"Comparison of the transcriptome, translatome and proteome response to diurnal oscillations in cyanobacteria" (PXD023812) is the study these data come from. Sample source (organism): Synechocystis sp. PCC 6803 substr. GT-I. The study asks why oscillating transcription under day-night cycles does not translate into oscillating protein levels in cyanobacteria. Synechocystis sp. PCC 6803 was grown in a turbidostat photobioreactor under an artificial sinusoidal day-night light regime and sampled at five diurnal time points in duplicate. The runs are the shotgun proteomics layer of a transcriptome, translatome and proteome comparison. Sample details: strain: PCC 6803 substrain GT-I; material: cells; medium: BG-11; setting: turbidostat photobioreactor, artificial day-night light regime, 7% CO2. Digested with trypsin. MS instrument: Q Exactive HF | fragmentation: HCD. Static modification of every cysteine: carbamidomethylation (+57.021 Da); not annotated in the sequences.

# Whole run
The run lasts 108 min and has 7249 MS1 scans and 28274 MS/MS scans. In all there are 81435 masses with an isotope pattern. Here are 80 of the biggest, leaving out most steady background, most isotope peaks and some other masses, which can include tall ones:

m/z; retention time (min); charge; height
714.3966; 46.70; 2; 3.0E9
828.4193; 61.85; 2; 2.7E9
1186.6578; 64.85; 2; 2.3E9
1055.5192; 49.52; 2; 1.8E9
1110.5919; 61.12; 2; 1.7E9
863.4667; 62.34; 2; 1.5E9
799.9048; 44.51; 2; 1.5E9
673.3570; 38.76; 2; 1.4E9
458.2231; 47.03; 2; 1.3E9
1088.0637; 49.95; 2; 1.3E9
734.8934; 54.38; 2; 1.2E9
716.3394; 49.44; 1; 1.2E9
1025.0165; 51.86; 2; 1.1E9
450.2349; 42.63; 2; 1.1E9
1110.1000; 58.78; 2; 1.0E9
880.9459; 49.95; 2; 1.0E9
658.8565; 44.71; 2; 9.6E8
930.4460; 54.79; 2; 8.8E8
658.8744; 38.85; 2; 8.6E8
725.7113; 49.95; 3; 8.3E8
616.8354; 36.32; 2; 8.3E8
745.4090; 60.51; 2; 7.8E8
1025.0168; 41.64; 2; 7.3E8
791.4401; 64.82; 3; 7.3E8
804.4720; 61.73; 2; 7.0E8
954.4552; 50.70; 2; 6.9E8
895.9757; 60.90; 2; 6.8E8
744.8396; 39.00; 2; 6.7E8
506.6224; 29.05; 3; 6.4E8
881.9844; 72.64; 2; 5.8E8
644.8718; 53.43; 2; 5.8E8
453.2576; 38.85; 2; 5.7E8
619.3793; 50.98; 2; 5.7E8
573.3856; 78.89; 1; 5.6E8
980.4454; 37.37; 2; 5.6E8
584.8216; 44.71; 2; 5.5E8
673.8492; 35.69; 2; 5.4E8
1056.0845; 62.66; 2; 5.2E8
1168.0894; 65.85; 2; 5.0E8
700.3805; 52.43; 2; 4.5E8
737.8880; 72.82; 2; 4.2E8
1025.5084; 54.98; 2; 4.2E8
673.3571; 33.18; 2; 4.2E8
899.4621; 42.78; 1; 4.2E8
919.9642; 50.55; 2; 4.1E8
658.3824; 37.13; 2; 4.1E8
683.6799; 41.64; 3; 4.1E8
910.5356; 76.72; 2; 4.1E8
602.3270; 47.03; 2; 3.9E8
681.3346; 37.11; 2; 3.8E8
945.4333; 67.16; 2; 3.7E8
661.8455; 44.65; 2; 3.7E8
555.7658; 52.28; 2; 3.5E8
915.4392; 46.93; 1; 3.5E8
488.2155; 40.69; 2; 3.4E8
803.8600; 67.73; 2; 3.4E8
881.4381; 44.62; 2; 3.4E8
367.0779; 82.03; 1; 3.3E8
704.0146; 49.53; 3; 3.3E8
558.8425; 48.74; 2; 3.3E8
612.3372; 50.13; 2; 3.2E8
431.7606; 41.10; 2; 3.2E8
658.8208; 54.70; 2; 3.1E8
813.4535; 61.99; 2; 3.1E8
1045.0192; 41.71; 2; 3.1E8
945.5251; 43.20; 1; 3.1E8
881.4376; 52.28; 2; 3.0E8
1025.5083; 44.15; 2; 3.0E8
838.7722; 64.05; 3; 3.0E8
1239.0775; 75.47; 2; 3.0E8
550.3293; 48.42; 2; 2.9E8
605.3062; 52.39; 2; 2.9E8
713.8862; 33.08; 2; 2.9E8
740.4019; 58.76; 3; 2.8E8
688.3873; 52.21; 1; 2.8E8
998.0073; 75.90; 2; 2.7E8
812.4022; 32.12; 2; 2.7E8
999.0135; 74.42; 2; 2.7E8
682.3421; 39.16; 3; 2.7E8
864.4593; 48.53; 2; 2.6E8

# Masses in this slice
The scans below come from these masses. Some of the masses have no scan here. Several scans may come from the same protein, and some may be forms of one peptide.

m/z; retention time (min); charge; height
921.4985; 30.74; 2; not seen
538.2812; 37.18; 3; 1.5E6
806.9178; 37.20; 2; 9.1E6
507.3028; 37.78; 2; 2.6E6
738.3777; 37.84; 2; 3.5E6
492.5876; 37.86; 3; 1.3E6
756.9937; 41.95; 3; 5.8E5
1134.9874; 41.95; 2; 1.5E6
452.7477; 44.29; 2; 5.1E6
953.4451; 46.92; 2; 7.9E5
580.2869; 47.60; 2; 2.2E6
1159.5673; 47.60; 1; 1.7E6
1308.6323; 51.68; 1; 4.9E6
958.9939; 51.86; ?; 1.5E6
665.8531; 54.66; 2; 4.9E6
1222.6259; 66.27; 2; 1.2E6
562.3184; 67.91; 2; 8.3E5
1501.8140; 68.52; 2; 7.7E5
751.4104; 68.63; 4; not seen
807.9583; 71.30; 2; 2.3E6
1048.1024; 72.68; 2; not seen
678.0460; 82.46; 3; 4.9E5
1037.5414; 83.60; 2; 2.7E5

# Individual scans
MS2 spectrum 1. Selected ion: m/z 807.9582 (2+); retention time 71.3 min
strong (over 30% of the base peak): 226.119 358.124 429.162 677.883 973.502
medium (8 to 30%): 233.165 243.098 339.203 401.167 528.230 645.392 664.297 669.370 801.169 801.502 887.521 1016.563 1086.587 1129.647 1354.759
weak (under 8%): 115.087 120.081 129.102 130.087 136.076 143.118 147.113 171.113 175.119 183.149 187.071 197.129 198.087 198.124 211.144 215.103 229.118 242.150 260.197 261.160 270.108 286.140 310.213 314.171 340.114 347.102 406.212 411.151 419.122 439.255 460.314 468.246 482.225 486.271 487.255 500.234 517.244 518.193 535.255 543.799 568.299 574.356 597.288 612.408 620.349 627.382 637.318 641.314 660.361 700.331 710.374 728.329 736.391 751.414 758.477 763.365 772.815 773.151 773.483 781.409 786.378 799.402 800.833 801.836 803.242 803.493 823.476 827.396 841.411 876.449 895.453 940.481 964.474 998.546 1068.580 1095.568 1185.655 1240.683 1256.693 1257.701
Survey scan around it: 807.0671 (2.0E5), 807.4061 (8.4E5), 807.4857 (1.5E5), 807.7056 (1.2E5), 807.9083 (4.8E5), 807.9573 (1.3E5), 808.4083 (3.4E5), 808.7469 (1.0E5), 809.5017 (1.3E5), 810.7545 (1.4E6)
Peak identities: 147.113 y1 +K, 260.197 y2 +L, 460.314 y4 +SL, 574.356 y5 +N, 645.392 y6 +A, 758.477 y7 +I, 887.521 y8 +E, 1016.563 y9 +E, 1129.647 y10 +L, 1257.701 y11 +Q, 1354.759 y12 +P, 677.883 y12++, 751.414 y13++ +F, 261.160 b2 +IF, 486.271 b4 +PQ, 129.102 y1-H2O, 130.087 y1-NH3, 627.382 y6-H2O, 998.546 y9-H2O, 1240.683 y11-NH3, 620.349 y11-H2O++, 669.370 y12-NH3++, 233.165 a2, 314.171 int EIA, 339.203 int PQL, 468.246 int PQLE, 500.234 int QLEE, 597.288 int PQLEE, 710.374 int PQLEEI, 120.081 imm(F)
Possible sequences: {"IFPQLEEIANSLLK": "99%"}

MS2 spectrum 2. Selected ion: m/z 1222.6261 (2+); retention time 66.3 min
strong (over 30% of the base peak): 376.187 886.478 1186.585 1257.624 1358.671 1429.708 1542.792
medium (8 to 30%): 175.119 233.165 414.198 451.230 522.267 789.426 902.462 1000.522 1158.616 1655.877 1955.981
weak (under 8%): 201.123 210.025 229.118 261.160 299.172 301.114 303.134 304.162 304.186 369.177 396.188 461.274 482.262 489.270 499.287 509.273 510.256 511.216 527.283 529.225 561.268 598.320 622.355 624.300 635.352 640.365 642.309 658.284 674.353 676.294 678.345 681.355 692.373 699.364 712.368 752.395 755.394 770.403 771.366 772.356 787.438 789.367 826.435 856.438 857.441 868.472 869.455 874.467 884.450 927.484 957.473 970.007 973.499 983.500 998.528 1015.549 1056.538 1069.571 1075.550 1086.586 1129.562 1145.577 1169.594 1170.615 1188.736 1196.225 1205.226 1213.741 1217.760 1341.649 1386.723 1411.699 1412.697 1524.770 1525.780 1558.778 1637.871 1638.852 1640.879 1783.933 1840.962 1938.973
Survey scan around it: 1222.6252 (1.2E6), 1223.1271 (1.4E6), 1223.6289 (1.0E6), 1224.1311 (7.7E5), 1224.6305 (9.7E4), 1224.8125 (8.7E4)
Peak identities: 175.119 y1 +R, 304.162 y2 +E, 451.230 y3 +F, 522.267 y4 +A, 635.352 y5 +L, 692.373 y6 +G, 789.426 y7 +P, 886.478 y8 +P, 1000.522 y9 +N, 1129.562 y10 +E, 1186.585 y11 +G, 1257.624 y12 +A, 1358.671 y13 +T, 1429.708 y14 +A, 1542.792 y15 +L, 1655.877 y16 +L, 1783.933 y17 +Q, 1840.962 y18 +G, 1955.981 y19 +N(+0.98), 261.160 b2 +FL, 376.187 b3 +D, 489.270 b4 +L, 902.462 b8, 1015.549 b9 +L, 1086.586 b10 +A, 1558.778 b15, 868.472 y8-H2O, 869.455 y8-NH3, 983.500 y9-NH3, 1341.649 y13-NH3, 1411.699 y14-H2O, 1524.770 y15-H2O, 1637.871 y16-H2O, 1638.852 y16-NH3, 1938.973 y19-NH3, 771.366 b7-H2O, 772.356 b7-NH3, 884.450 b8-H2O, 998.528 b9-NH3, 1170.615 b11-NH3, 233.165 a2, 461.274 a4, 874.467 a8, 201.123 int LD-CO, 229.118 int LD, 299.172 int GQL, 301.114 int N(+0.98)GQ, 414.198 int LN(+0.98)GQ, 1412.697 y14-H2O isotope, 1525.780 y15-H2O isotope
Possible sequences: {"FLDLN(+0.98)GQLLATAGENPPGLAFER": "99%"}

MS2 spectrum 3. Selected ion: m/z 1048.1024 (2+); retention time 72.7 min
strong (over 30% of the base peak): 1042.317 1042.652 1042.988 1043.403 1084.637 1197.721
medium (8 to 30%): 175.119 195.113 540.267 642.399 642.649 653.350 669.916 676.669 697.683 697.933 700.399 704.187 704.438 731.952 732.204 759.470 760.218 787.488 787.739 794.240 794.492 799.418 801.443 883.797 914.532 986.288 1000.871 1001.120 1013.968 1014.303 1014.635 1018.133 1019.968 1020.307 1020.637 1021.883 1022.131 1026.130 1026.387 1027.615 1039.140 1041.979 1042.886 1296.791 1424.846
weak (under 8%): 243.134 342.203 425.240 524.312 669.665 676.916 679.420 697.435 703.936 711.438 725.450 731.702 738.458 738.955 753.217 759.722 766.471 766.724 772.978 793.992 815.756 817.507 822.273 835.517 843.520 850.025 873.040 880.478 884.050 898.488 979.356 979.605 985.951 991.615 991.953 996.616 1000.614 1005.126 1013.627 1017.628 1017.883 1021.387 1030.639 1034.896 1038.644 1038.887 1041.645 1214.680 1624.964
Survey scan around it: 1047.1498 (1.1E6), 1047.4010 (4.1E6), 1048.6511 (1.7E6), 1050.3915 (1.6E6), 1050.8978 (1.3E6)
Peak identities: 175.119 y1 +R, 700.399 y6, 801.443 y7 +T, 914.532 y8 +I, 1027.615 y9 +L, 1084.637 y10 +G, 1197.721 y11 +L, 1296.791 y12 +V, 1424.846 y13 +Q, 1624.964 y15 +SI, 243.134 b2 +EL, 342.203 b3 +V, 799.418 b7, 898.488 b8 +V, 540.267 b5-H2O, 653.350 b6-H2O, 880.478 b8-H2O
Possible sequences: {"ELVESIQVLGLITPLTVDR": "99%"}

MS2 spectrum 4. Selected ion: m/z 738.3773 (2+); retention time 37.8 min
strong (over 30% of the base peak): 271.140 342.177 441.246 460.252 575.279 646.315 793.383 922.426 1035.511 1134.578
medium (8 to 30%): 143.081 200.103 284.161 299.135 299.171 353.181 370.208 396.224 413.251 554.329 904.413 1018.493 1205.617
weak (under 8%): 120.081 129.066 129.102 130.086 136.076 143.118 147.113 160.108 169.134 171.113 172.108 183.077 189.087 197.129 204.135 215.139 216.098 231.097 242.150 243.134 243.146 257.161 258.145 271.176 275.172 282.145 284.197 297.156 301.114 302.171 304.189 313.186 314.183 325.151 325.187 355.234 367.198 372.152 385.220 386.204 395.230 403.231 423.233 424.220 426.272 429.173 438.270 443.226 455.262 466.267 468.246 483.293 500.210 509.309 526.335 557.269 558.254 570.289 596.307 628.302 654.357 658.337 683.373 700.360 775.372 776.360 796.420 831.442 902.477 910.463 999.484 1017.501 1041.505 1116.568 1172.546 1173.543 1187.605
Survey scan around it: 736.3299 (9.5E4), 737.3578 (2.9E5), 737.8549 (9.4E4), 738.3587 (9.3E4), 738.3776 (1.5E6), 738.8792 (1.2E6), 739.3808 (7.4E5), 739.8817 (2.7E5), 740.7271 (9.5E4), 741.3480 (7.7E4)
Peak identities: 147.113 y1 +K, 275.172 y2 +Q, 403.231 y3 +Q, 460.252 y4 +G, 575.279 y5 +N(+0.98), 646.315 y6 +A, 793.383 y7 +F, 922.426 y8 +E, 1035.511 y9 +L, 1134.578 y10 +V, 1205.617 y11 +A, 143.081 b2 +AA, 271.140 b3 +Q, 342.177 b4 +A, 441.246 b5 +V, 554.329 b6 +L, 683.373 b7 +E, 129.102 y1-H2O, 130.086 y1-NH3, 257.161 y2-H2O, 258.145 y2-NH3, 385.220 y3-H2O, 386.204 y3-NH3, 443.226 y4-NH3, 558.254 y5-NH3, 776.360 y7-NH3, 904.413 y8-H2O, 1017.501 y9-H2O, 1018.493 y9-NH3, 1116.568 y10-H2O, 1187.605 y11-H2O, 658.337 y12-H2O++, 325.151 b4-NH3, 423.233 b5-H2O, 424.220 b5-NH3, 999.484 b10-NH3, 243.146 a3, 314.183 a4, 413.251 a5, 526.335 a6, 143.118 int AV-CO, 171.113 int AV, 172.108 int AQ-CO, 200.103 int AQ, 215.139 int LE-CO, 243.134 int LE, 284.197 int AVL, 299.171 int QAV, 301.114 int N(+0.98)GQ, 370.208 int AQAV, 372.152 int AN(+0.98)GQ, 429.173 int N(+0.98)GQQ, 120.081 imm(F)
Possible sequences: {"AAQAVLEFAN(+0.98)GQQK": "99%"}

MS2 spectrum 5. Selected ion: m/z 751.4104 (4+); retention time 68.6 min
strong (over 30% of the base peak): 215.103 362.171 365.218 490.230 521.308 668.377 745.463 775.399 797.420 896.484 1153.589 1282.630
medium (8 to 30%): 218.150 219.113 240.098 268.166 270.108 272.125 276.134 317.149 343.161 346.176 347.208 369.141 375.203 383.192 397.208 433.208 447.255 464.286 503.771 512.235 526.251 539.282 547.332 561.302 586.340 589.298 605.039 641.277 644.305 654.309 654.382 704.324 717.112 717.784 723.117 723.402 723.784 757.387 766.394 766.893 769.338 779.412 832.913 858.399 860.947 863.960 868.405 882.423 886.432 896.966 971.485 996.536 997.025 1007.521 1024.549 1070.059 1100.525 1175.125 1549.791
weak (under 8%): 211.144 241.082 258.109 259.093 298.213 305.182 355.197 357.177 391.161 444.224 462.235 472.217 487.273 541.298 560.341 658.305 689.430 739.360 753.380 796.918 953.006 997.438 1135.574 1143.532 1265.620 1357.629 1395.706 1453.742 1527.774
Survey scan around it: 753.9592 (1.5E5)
Peak identities: 305.182 y3 +TGK, 447.255 y5 +AA, 560.341 y6 +L, 723.402 y7 +Y, 796.918 y15++, 860.947 y16++ +Q, 953.006 y18++ +LA, 1070.059 y20++ +FS, 1175.125 y22++ +PI, 298.213 b3 +ALL, 541.298 b6 +ADG, 654.382 b7 +L
Possible sequences: {"ALLADGLPIFSLAQSRPSLDDVYLAATGK": "90%"}

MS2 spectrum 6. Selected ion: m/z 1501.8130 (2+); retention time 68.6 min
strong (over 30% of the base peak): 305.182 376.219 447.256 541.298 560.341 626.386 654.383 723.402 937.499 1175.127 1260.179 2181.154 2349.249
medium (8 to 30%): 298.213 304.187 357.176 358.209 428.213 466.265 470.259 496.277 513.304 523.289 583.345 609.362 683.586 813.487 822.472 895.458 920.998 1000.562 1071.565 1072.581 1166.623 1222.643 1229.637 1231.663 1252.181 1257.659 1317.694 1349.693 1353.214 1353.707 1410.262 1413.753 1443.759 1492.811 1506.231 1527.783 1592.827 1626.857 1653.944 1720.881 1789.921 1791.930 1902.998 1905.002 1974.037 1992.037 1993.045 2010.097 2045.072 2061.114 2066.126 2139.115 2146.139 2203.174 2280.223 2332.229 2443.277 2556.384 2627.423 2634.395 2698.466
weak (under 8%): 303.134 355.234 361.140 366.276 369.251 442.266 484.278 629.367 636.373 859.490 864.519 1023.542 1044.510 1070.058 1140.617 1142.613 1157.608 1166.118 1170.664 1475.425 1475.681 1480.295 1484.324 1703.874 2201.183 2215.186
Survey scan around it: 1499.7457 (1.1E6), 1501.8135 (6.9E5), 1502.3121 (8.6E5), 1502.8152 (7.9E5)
Same neutral mass as scan 5, at another charge and at about the same time. The peaks in common include that scan's b6, b7, y3, y5, y6, y7, y20++ and y22++.
Peak identities: 305.182 y3 +TGK, 376.219 y4 +A, 447.256 y5 +A, 560.341 y6 +L, 723.402 y7 +Y, 822.472 y8 +V, 937.499 y9 +D, 1349.693 y13, 1592.827 y15 +SR, 1720.881 y16 +Q, 1791.930 y17 +A, 1905.002 y18 +L, 1992.037 y19 +S, 2139.115 y20 +F, 1070.058 y20++, 2349.249 y22 +PI, 1175.127 y22++, 1231.663 y23++ +L, 1260.179 y24++ +G, 2634.395 y25 +D, 1317.694 y25++, 1353.214 y26++ +A, 298.213 b3 +ALL, 369.251 b4 +A, 484.278 b5 +D, 541.298 b6 +G, 654.383 b7 +L, 864.519 b9 +PI, 1653.944 b16, 2066.126 b20, 2181.154 b21 +D, 2280.223 b22 +V, 1140.617 b22++, 2443.277 b23 +Y, 2556.384 b24 +L, 2627.423 b25 +A, 2698.466 b26 +A, 358.209 y4-H2O, 1703.874 y16-NH3, 1974.037 y19-H2O, 2332.229 y22-NH3, 1166.118 y22-H2O++, 1166.623 y22-NH3++, 466.265 b5-H2O, 523.289 b6-H2O, 636.373 b7-H2O, 513.304 a6, 626.386 a7, 1492.811 prec-H2O++, 357.176 int LADG, 629.367 int PIFSLA, 1353.707 y26++ isotope, 1993.045 y19 isotope
Possible sequences: {"ALLADGLPIFSLAQSRPSLDDVYLAATGK": "99%"}

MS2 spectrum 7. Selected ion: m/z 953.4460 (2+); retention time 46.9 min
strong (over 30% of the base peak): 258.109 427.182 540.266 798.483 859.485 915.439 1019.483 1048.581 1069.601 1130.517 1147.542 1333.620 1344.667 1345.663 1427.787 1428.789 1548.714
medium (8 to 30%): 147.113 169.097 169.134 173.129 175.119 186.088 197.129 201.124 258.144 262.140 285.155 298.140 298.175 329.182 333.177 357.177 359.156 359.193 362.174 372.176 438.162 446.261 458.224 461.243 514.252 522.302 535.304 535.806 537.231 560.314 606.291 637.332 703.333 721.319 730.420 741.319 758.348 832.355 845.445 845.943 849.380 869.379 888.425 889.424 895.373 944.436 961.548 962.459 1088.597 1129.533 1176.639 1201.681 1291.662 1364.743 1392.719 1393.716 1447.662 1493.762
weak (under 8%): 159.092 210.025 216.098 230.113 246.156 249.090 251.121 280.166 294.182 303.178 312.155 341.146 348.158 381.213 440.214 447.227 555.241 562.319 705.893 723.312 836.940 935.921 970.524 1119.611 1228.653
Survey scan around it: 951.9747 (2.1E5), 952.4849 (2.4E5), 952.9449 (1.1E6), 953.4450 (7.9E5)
Peak identities: 147.113 y1 +K, 262.140 y2 +D, 333.177 y3 +A, 446.261 y4 +L, 606.291 y5 +C, 721.319 y6 +D, 849.380 y7 +Q, 962.459 y8 +L, 1019.483 y9 +G, 1147.542 y10 +Q, 1333.620 y11 +W, 1447.662 y12 +N, 1548.714 y13 +T, 258.109 b3 +GAE, 357.177 b4 +V, 458.224 b5 +T, 758.348 b7 +NW, 832.355 y7-NH3, 1129.533 y10-H2O, 1130.517 y10-NH3, 440.214 b5-H2O, 555.241 b6-NH3, 741.319 b7-NH3, 869.379 b8-NH3, 230.113 a3, 329.182 a4, 944.436 prec-NH3++, 159.092 imm(W)
Possible sequences: {"GAEVTNWQGLQDCLADK as its M+1 isotope": "99%"}

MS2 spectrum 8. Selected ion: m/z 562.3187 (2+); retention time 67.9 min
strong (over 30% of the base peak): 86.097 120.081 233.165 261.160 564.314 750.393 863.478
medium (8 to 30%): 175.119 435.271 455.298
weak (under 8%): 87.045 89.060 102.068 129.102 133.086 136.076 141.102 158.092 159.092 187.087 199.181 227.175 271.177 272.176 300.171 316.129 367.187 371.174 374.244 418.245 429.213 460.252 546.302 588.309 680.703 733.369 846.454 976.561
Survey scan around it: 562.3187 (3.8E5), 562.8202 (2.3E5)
Peak identities: 175.119 y1 +R, 435.271 y3 +FL, 564.314 y4 +E, 750.393 y5 +W, 863.478 y6 +L, 976.561 y7 +I, 261.160 b2 +FI, 374.244 b3 +L, 158.092 y1-NH3, 271.177 y2-NH3, 418.245 y3-NH3, 546.302 y4-H2O, 733.369 y5-NH3, 367.187 y5-NH3++, 846.454 y6-NH3, 233.165 a2, 199.181 int IL-CO, 227.175 int IL, 272.176 int LW-CO, 300.171 int LW, 316.129 int WE, 429.213 int LWE, 86.097 imm(L/I), 120.081 imm(F), 159.092 imm(W)
Possible sequences: {"FILWEFLR": "99%"}

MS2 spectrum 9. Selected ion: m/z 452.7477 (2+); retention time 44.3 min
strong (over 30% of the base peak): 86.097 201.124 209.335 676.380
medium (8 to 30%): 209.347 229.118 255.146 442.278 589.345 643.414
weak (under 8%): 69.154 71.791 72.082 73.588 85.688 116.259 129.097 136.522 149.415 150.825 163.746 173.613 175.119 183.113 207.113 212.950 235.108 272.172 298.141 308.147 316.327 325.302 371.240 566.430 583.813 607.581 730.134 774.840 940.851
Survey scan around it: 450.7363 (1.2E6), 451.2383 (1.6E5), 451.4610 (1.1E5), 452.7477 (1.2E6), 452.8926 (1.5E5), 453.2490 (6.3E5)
Peak identities: 175.119 y1 +R, 272.172 y2 +P, 371.240 y3 +V, 442.278 y4 +A, 589.345 y5 +F, 676.380 y6 +S, 229.118 b2 +DI, 255.146 y2-NH3, 298.141 b3-H2O, 201.124 a2, 207.113 int SF-CO, 235.108 int SF, 72.082 imm(V), 86.097 imm(L/I)
Possible sequences: {"DISFAVPR": "99%"}

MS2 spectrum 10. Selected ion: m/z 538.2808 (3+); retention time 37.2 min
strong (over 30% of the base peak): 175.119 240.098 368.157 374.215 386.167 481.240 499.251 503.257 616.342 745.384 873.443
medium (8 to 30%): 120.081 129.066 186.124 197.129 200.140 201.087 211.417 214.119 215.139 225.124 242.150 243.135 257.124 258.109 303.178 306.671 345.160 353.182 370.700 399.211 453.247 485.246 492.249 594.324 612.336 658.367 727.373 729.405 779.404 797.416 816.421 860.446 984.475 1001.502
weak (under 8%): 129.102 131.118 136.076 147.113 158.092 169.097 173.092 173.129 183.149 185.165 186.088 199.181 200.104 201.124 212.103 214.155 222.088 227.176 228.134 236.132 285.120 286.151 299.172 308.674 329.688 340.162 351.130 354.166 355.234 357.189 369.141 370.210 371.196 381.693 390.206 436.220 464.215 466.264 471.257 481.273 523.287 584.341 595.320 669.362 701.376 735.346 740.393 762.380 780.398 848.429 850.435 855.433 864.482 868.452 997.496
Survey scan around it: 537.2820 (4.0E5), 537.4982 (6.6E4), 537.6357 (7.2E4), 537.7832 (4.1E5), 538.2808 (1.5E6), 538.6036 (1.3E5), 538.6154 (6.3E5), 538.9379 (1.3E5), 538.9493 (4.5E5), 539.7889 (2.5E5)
Peak identities: 175.119 y1 +R, 303.178 y2 +Q, 374.215 y3 +A, 503.257 y4 +E, 616.342 y5 +L, 308.674 y5++, 745.384 y6 +E, 816.421 y7 +A, 873.443 y8 +G, 1001.502 y9 +Q, 258.109 b2 +EQ, 386.167 b3 +Q, 499.251 b4 +I, 612.336 b5 +L, 740.393 b6 +Q, 797.416 b7 +G, 868.452 b8 +A, 997.496 b9 +E, 158.092 y1-NH3, 286.151 y2-NH3, 357.189 y3-NH3, 485.246 y4-H2O, 727.373 y6-H2O, 855.433 y8-H2O, 984.475 y9-NH3, 492.249 y9-H2O++, 669.362 y12-H2O++, 240.098 b2-H2O, 368.157 b3-H2O, 369.141 b3-NH3, 481.240 b4-H2O, 594.324 b5-H2O, 779.404 b7-H2O, 850.435 b8-H2O, 471.257 a4, 584.341 a5, 129.066 int GA, 173.092 int AE-CO, 186.088 int QG, 199.181 int IL-CO, 200.104 int AQ, 201.087 int AE, 214.155 int QI-CO, 215.139 int EL-CO, 225.124 int EL-H2O, 227.176 int IL, 242.150 int QI, 243.135 int EL, 257.124 int QQ, 299.172 int LQG, 355.234 int QIL, 370.210 int QQI
Possible sequences: {"EQQILQGAELEAQR": "99%"}

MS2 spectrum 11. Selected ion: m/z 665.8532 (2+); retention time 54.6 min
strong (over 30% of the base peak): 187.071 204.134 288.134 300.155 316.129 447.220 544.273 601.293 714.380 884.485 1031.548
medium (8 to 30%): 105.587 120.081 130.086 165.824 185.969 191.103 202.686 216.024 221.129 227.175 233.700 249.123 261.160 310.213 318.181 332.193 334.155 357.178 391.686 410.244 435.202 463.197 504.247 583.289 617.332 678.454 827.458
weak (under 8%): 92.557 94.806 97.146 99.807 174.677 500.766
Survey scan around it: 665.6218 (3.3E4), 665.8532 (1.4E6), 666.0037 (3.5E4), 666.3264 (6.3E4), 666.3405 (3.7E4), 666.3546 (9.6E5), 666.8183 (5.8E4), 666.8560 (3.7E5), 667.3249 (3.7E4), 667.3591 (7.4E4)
Peak identities: 204.134 y2 +GK, 332.193 y4 +GA, 544.273 y6 +PN(+0.98), 601.293 y7 +G, 714.380 y8 +L, 827.458 y9 +L, 1031.548 y11 +FG, 187.071 b2 +GE, 300.155 b3 +I, 447.220 b4 +F, 504.247 b5 +G, 617.332 b6 +L, 884.485 b9 +LGP, 130.086 y1-NH3, 227.175 int LL, 261.160 int IF, 318.181 int IFG, 120.081 imm(F)
Possible sequences: {"GEIFGLLGPN(+0.98)GAGK": "98%"}

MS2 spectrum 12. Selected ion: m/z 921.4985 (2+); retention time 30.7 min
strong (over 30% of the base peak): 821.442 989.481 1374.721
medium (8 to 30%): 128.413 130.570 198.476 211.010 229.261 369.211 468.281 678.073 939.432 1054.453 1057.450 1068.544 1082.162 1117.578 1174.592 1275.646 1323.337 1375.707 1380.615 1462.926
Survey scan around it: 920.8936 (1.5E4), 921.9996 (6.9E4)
Peak identities: 989.481 y10, 1117.578 y11 +K, 1174.592 y12 +G, 1275.646 y13 +T, 1374.721 y14 +V, 821.442 y17++ +PAV, 369.211 b4, 468.281 b5 +V
Possible sequences: {"ISPAVVTGKPVTMGGSQGR": "90%"}

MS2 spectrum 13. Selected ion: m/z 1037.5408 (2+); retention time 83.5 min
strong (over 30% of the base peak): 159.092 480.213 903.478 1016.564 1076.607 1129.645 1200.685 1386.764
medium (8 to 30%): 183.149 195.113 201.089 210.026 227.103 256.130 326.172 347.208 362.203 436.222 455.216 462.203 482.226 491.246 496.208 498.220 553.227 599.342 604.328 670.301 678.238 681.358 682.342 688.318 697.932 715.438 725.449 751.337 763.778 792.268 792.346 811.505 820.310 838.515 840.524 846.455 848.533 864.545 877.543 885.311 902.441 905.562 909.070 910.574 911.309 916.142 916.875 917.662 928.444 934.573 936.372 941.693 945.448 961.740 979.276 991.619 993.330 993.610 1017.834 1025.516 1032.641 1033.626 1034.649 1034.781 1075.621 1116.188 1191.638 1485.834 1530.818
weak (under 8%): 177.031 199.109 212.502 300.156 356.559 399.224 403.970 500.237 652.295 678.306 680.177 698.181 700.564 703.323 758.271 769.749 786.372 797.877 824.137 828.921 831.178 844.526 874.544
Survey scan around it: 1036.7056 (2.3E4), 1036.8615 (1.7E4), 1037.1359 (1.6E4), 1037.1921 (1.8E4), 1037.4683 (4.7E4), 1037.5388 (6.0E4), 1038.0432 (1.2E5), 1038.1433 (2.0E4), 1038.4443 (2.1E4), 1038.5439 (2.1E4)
Peak identities: 362.203 y3 +SQK, 491.246 y4 +E, 604.328 y5 +I, 846.455 y7 +EL, 903.478 y8 +G, 1016.564 y9 +L, 1129.645 y10 +L, 1200.685 y11 +A, 1386.764 y12 +W, 1485.834 y13 +V, 688.318 b7, 256.130 b3-H2O, 670.301 b7-H2O, 300.156 int LGE, 159.092 imm(W)
Possible sequences: {"ATTADEVWALLGELIESQK": "99%"}

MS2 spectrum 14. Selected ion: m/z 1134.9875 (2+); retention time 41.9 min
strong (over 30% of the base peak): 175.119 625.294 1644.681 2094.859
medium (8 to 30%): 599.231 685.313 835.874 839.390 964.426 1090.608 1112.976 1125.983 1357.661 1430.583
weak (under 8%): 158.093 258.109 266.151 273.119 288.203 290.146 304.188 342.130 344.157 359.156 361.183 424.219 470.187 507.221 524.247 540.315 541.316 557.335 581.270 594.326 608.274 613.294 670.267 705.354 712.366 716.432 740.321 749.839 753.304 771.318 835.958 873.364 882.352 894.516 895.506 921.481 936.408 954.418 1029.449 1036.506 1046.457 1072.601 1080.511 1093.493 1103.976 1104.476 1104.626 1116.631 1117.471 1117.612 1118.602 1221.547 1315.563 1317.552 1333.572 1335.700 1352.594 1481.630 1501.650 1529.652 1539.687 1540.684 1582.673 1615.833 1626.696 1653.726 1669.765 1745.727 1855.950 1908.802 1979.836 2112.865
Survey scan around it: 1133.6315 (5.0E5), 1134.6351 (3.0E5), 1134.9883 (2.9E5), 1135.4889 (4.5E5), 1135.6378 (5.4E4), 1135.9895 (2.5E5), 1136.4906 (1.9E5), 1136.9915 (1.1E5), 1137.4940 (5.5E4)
Peak identities: 175.119 y1 +R, 290.146 y2 +D, 361.183 y3 +A, 524.247 y4 +Y, 625.294 y5 +T, 740.321 y6 +D, 839.390 y7 +V, 954.418 y8 +D, 685.313 y11++ +MQR, 749.839 y12++ +E, 835.874 y14++ +AT, 964.426 y16++ +QE, 342.130 b3 +(-17.03)-QTE, 470.187 b4 +Q, 599.231 b5 +E, 670.267 b6 +A, 771.318 b7 +T, 1315.563 b11, 1430.583 b12 +D, 1529.652 b13 +V, 1644.681 b14 +D, 1745.727 b15 +T, 873.364 b15++, 1908.802 b16 +Y, 1979.836 b17 +A, 2094.859 b18 +D, 158.093 y1-NH3, 273.119 y2-NH3, 344.157 y3-NH3, 507.221 y4-NH3, 936.408 y8-H2O, 1093.493 y9-NH3, 1221.547 y10-NH3, 1352.594 y11-NH3, 1481.630 y12-NH3, 1582.673 y13-NH3, 1653.726 y14-NH3, 753.304 b7-H2O, 882.352 b8-H2O, 1501.650 a13, 1125.983 prec-H2O++, 258.109 int EQ, 359.156 int TEQ
Possible sequences: {"(-17.03)-QTEQEATEMQRDVDTYADR": "99%"}

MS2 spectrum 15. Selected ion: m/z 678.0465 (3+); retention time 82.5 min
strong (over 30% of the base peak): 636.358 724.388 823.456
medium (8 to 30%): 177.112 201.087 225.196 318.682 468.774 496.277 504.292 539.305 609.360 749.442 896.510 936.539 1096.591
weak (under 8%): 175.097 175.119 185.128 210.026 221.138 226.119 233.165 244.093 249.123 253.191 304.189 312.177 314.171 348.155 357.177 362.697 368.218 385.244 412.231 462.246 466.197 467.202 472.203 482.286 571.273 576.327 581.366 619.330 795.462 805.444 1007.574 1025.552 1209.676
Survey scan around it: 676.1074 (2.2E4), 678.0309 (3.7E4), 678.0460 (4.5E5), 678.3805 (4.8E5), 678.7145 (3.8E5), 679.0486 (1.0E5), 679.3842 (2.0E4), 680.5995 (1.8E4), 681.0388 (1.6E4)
Peak identities: 175.119 y1 +R, 312.177 y2 +H, 482.286 y4 +AV, 539.305 y5 +G, 636.358 y6 +P, 318.682 y6++, 749.442 y7 +I, 896.510 y8 +F, 1025.552 y9 +E, 1096.591 y10 +A, 1209.676 y11 +I, 253.191 b2 +(+26.02)-IL, 368.218 b3 +D, 496.277 b4 +Q, 609.360 b5 +I, 724.388 b6 +D, 823.456 b7 +V, 936.539 b8 +I, 1007.574 b9 +A, 619.330 y6-NH3, 805.444 b7-H2O, 225.196 a2, 581.366 a5, 795.462 a7, 185.128 int IA, 201.087 int AE, 226.119 int PGA, 244.093 int DQ, 314.171 int IAE, 348.155 int AEF, 357.177 int LDQ, 462.246 int PGAVH, 472.203 int DQID
Possible sequences: {"(+26.02)-ILDQIDVIAEFIPGAVHR": "90%"}

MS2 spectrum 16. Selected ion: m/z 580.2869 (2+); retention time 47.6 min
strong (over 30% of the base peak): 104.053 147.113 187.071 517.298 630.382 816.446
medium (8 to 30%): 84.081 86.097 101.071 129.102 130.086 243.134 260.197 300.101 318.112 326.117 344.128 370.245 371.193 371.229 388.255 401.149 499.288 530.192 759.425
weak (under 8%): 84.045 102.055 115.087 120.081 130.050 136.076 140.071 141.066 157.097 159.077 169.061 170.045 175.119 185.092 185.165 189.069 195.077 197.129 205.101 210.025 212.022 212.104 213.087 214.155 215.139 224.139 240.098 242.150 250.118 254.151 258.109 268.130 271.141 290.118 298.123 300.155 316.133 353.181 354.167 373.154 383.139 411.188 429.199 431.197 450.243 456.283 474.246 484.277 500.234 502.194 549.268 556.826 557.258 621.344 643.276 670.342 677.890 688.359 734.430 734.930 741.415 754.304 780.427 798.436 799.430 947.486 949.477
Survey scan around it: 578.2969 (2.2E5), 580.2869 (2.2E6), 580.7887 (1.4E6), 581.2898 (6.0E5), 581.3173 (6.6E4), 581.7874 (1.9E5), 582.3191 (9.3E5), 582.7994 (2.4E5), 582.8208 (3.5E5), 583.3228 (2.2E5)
Peak identities: 147.113 y1 +K, 260.197 y2 +I, 388.255 y3 +Q, 517.298 y4 +E, 630.382 y5 +L, 759.425 y6 +E, 816.446 y7 +G, 947.486 y8 +M, 474.246 y8++, 213.087 b2 +(-17.03)-QT, 344.128 b3 +M, 401.149 b4 +G, 530.192 b5 +E, 643.276 b6 +L, 129.102 y1-H2O, 130.086 y1-NH3, 370.245 y3-H2O, 371.229 y3-NH3, 499.288 y4-H2O, 741.415 y6-H2O, 798.436 y7-H2O, 195.077 b2-H2O, 326.117 b3-H2O, 383.139 b4-H2O, 754.304 b7-H2O, 84.045 a1, 185.092 a2, 316.133 a3, 373.154 a4, 502.194 a5, 159.077 int GE-CO, 169.061 int GE-H2O, 187.071 int GE, 189.069 int MG, 214.155 int QI-CO, 215.139 int EL-CO, 240.098 int EQ-H2O, 242.150 int QI, 243.134 int EL, 258.109 int EQ, 290.118 int TMG, 300.101 int MGE-H2O, 300.155 int GEL, 318.112 int MGE, 353.181 int LEQ-H2O, 371.193 int LEQ, 429.199 int GELE, 431.197 int MGEL, 484.277 int LEQI, 500.234 int ELEQ, 84.081 imm(K-NH3), 86.097 imm(L/I), 101.071 imm(Q), 102.055 imm(E), 104.053 imm(M)
Possible sequences: {"(-17.03)-QTMGELEQIK": "99%"}

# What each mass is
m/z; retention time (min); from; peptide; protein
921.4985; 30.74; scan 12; ISPAVVTGKPVTMGGSQGR; gdhA
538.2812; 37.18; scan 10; EQQILQGAELEAQR; Slr0848 protein (Q55436)
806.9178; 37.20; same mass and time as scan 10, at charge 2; EQQILQGAELEAQR; Slr0848 protein (Q55436)
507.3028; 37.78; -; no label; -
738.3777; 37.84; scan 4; AAQAVLEFAN(+0.98)GQQK; lpxB
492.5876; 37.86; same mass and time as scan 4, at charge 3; AAQAVLEFAN(+0.98)GQQK; lpxB
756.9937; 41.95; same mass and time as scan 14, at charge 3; (-17.03)-QTEQEATEMQRDVDTYADR; Slr0848 protein (Q55436)
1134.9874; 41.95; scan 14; (-17.03)-QTEQEATEMQRDVDTYADR; Slr0848 protein (Q55436)
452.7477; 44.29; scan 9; DISFAVPR; ABC transporter (Q55619)
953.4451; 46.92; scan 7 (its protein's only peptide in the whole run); GAEVTNWQGLQDCLADK as its M+1 isotope; CRISPR-associated protein TM1812 (Q6ZED7) (rests on one peptide)
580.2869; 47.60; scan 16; (-17.03)-QTMGELEQIK; Slr0848 protein (Q55436)
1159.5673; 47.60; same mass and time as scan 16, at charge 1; (-17.03)-QTMGELEQIK; Slr0848 protein (Q55436)
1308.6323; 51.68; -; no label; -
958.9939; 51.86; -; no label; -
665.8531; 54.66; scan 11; GEIFGLLGPN(+0.98)GAGK; ABC transporter (Q55619)
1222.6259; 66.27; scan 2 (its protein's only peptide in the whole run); FLDLN(+0.98)GQLLATAGENPPGLAFER; histidine kinase (Q55941) (rests on one peptide)
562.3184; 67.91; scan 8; FILWEFLR; ABC transporter (Q55619)
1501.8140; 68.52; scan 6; ALLADGLPIFSLAQSRPSLDDVYLAATGK; ABC transporter (Q55619)
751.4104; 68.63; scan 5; ALLADGLPIFSLAQSRPSLDDVYLAATGK; ABC transporter (Q55619)
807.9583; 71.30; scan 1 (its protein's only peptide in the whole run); IFPQLEEIANSLLK; CRISPR-associated protein TM1812 (Q6ZED7) (rests on one peptide)
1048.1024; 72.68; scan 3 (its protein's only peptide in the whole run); ELVESIQVLGLITPLTVDR; Plasmid partitioning protein (Q6ZE76) (rests on one peptide)
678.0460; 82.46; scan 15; (+26.02)-ILDQIDVIAEFIPGAVHR; Slr0848 protein (Q55436)
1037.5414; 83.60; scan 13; ATTADEVWALLGELIESQK; Slr1541 protein (P73425)

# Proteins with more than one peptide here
- Scans 1 and 7: 2 peptides of CRISPR-associated protein TM1812 (slr7061, Q6ZED7). These scans cover residues 60-76 and 408-421 of its 422 residues.
- Scans 5, 6, 8, 9 and 11: 4 peptides of ABC transporter (sll0759, Q55619). These scans cover residues 28-49, 178-185 and 293-321 of its 347 residues.
- Scans 10, 14, 15 and 16: 4 peptides of Slr0848 protein (slr0848, Q55436). These scans cover residues 57-74, 82-95, 160-169 and 193-211 of its 277 residues.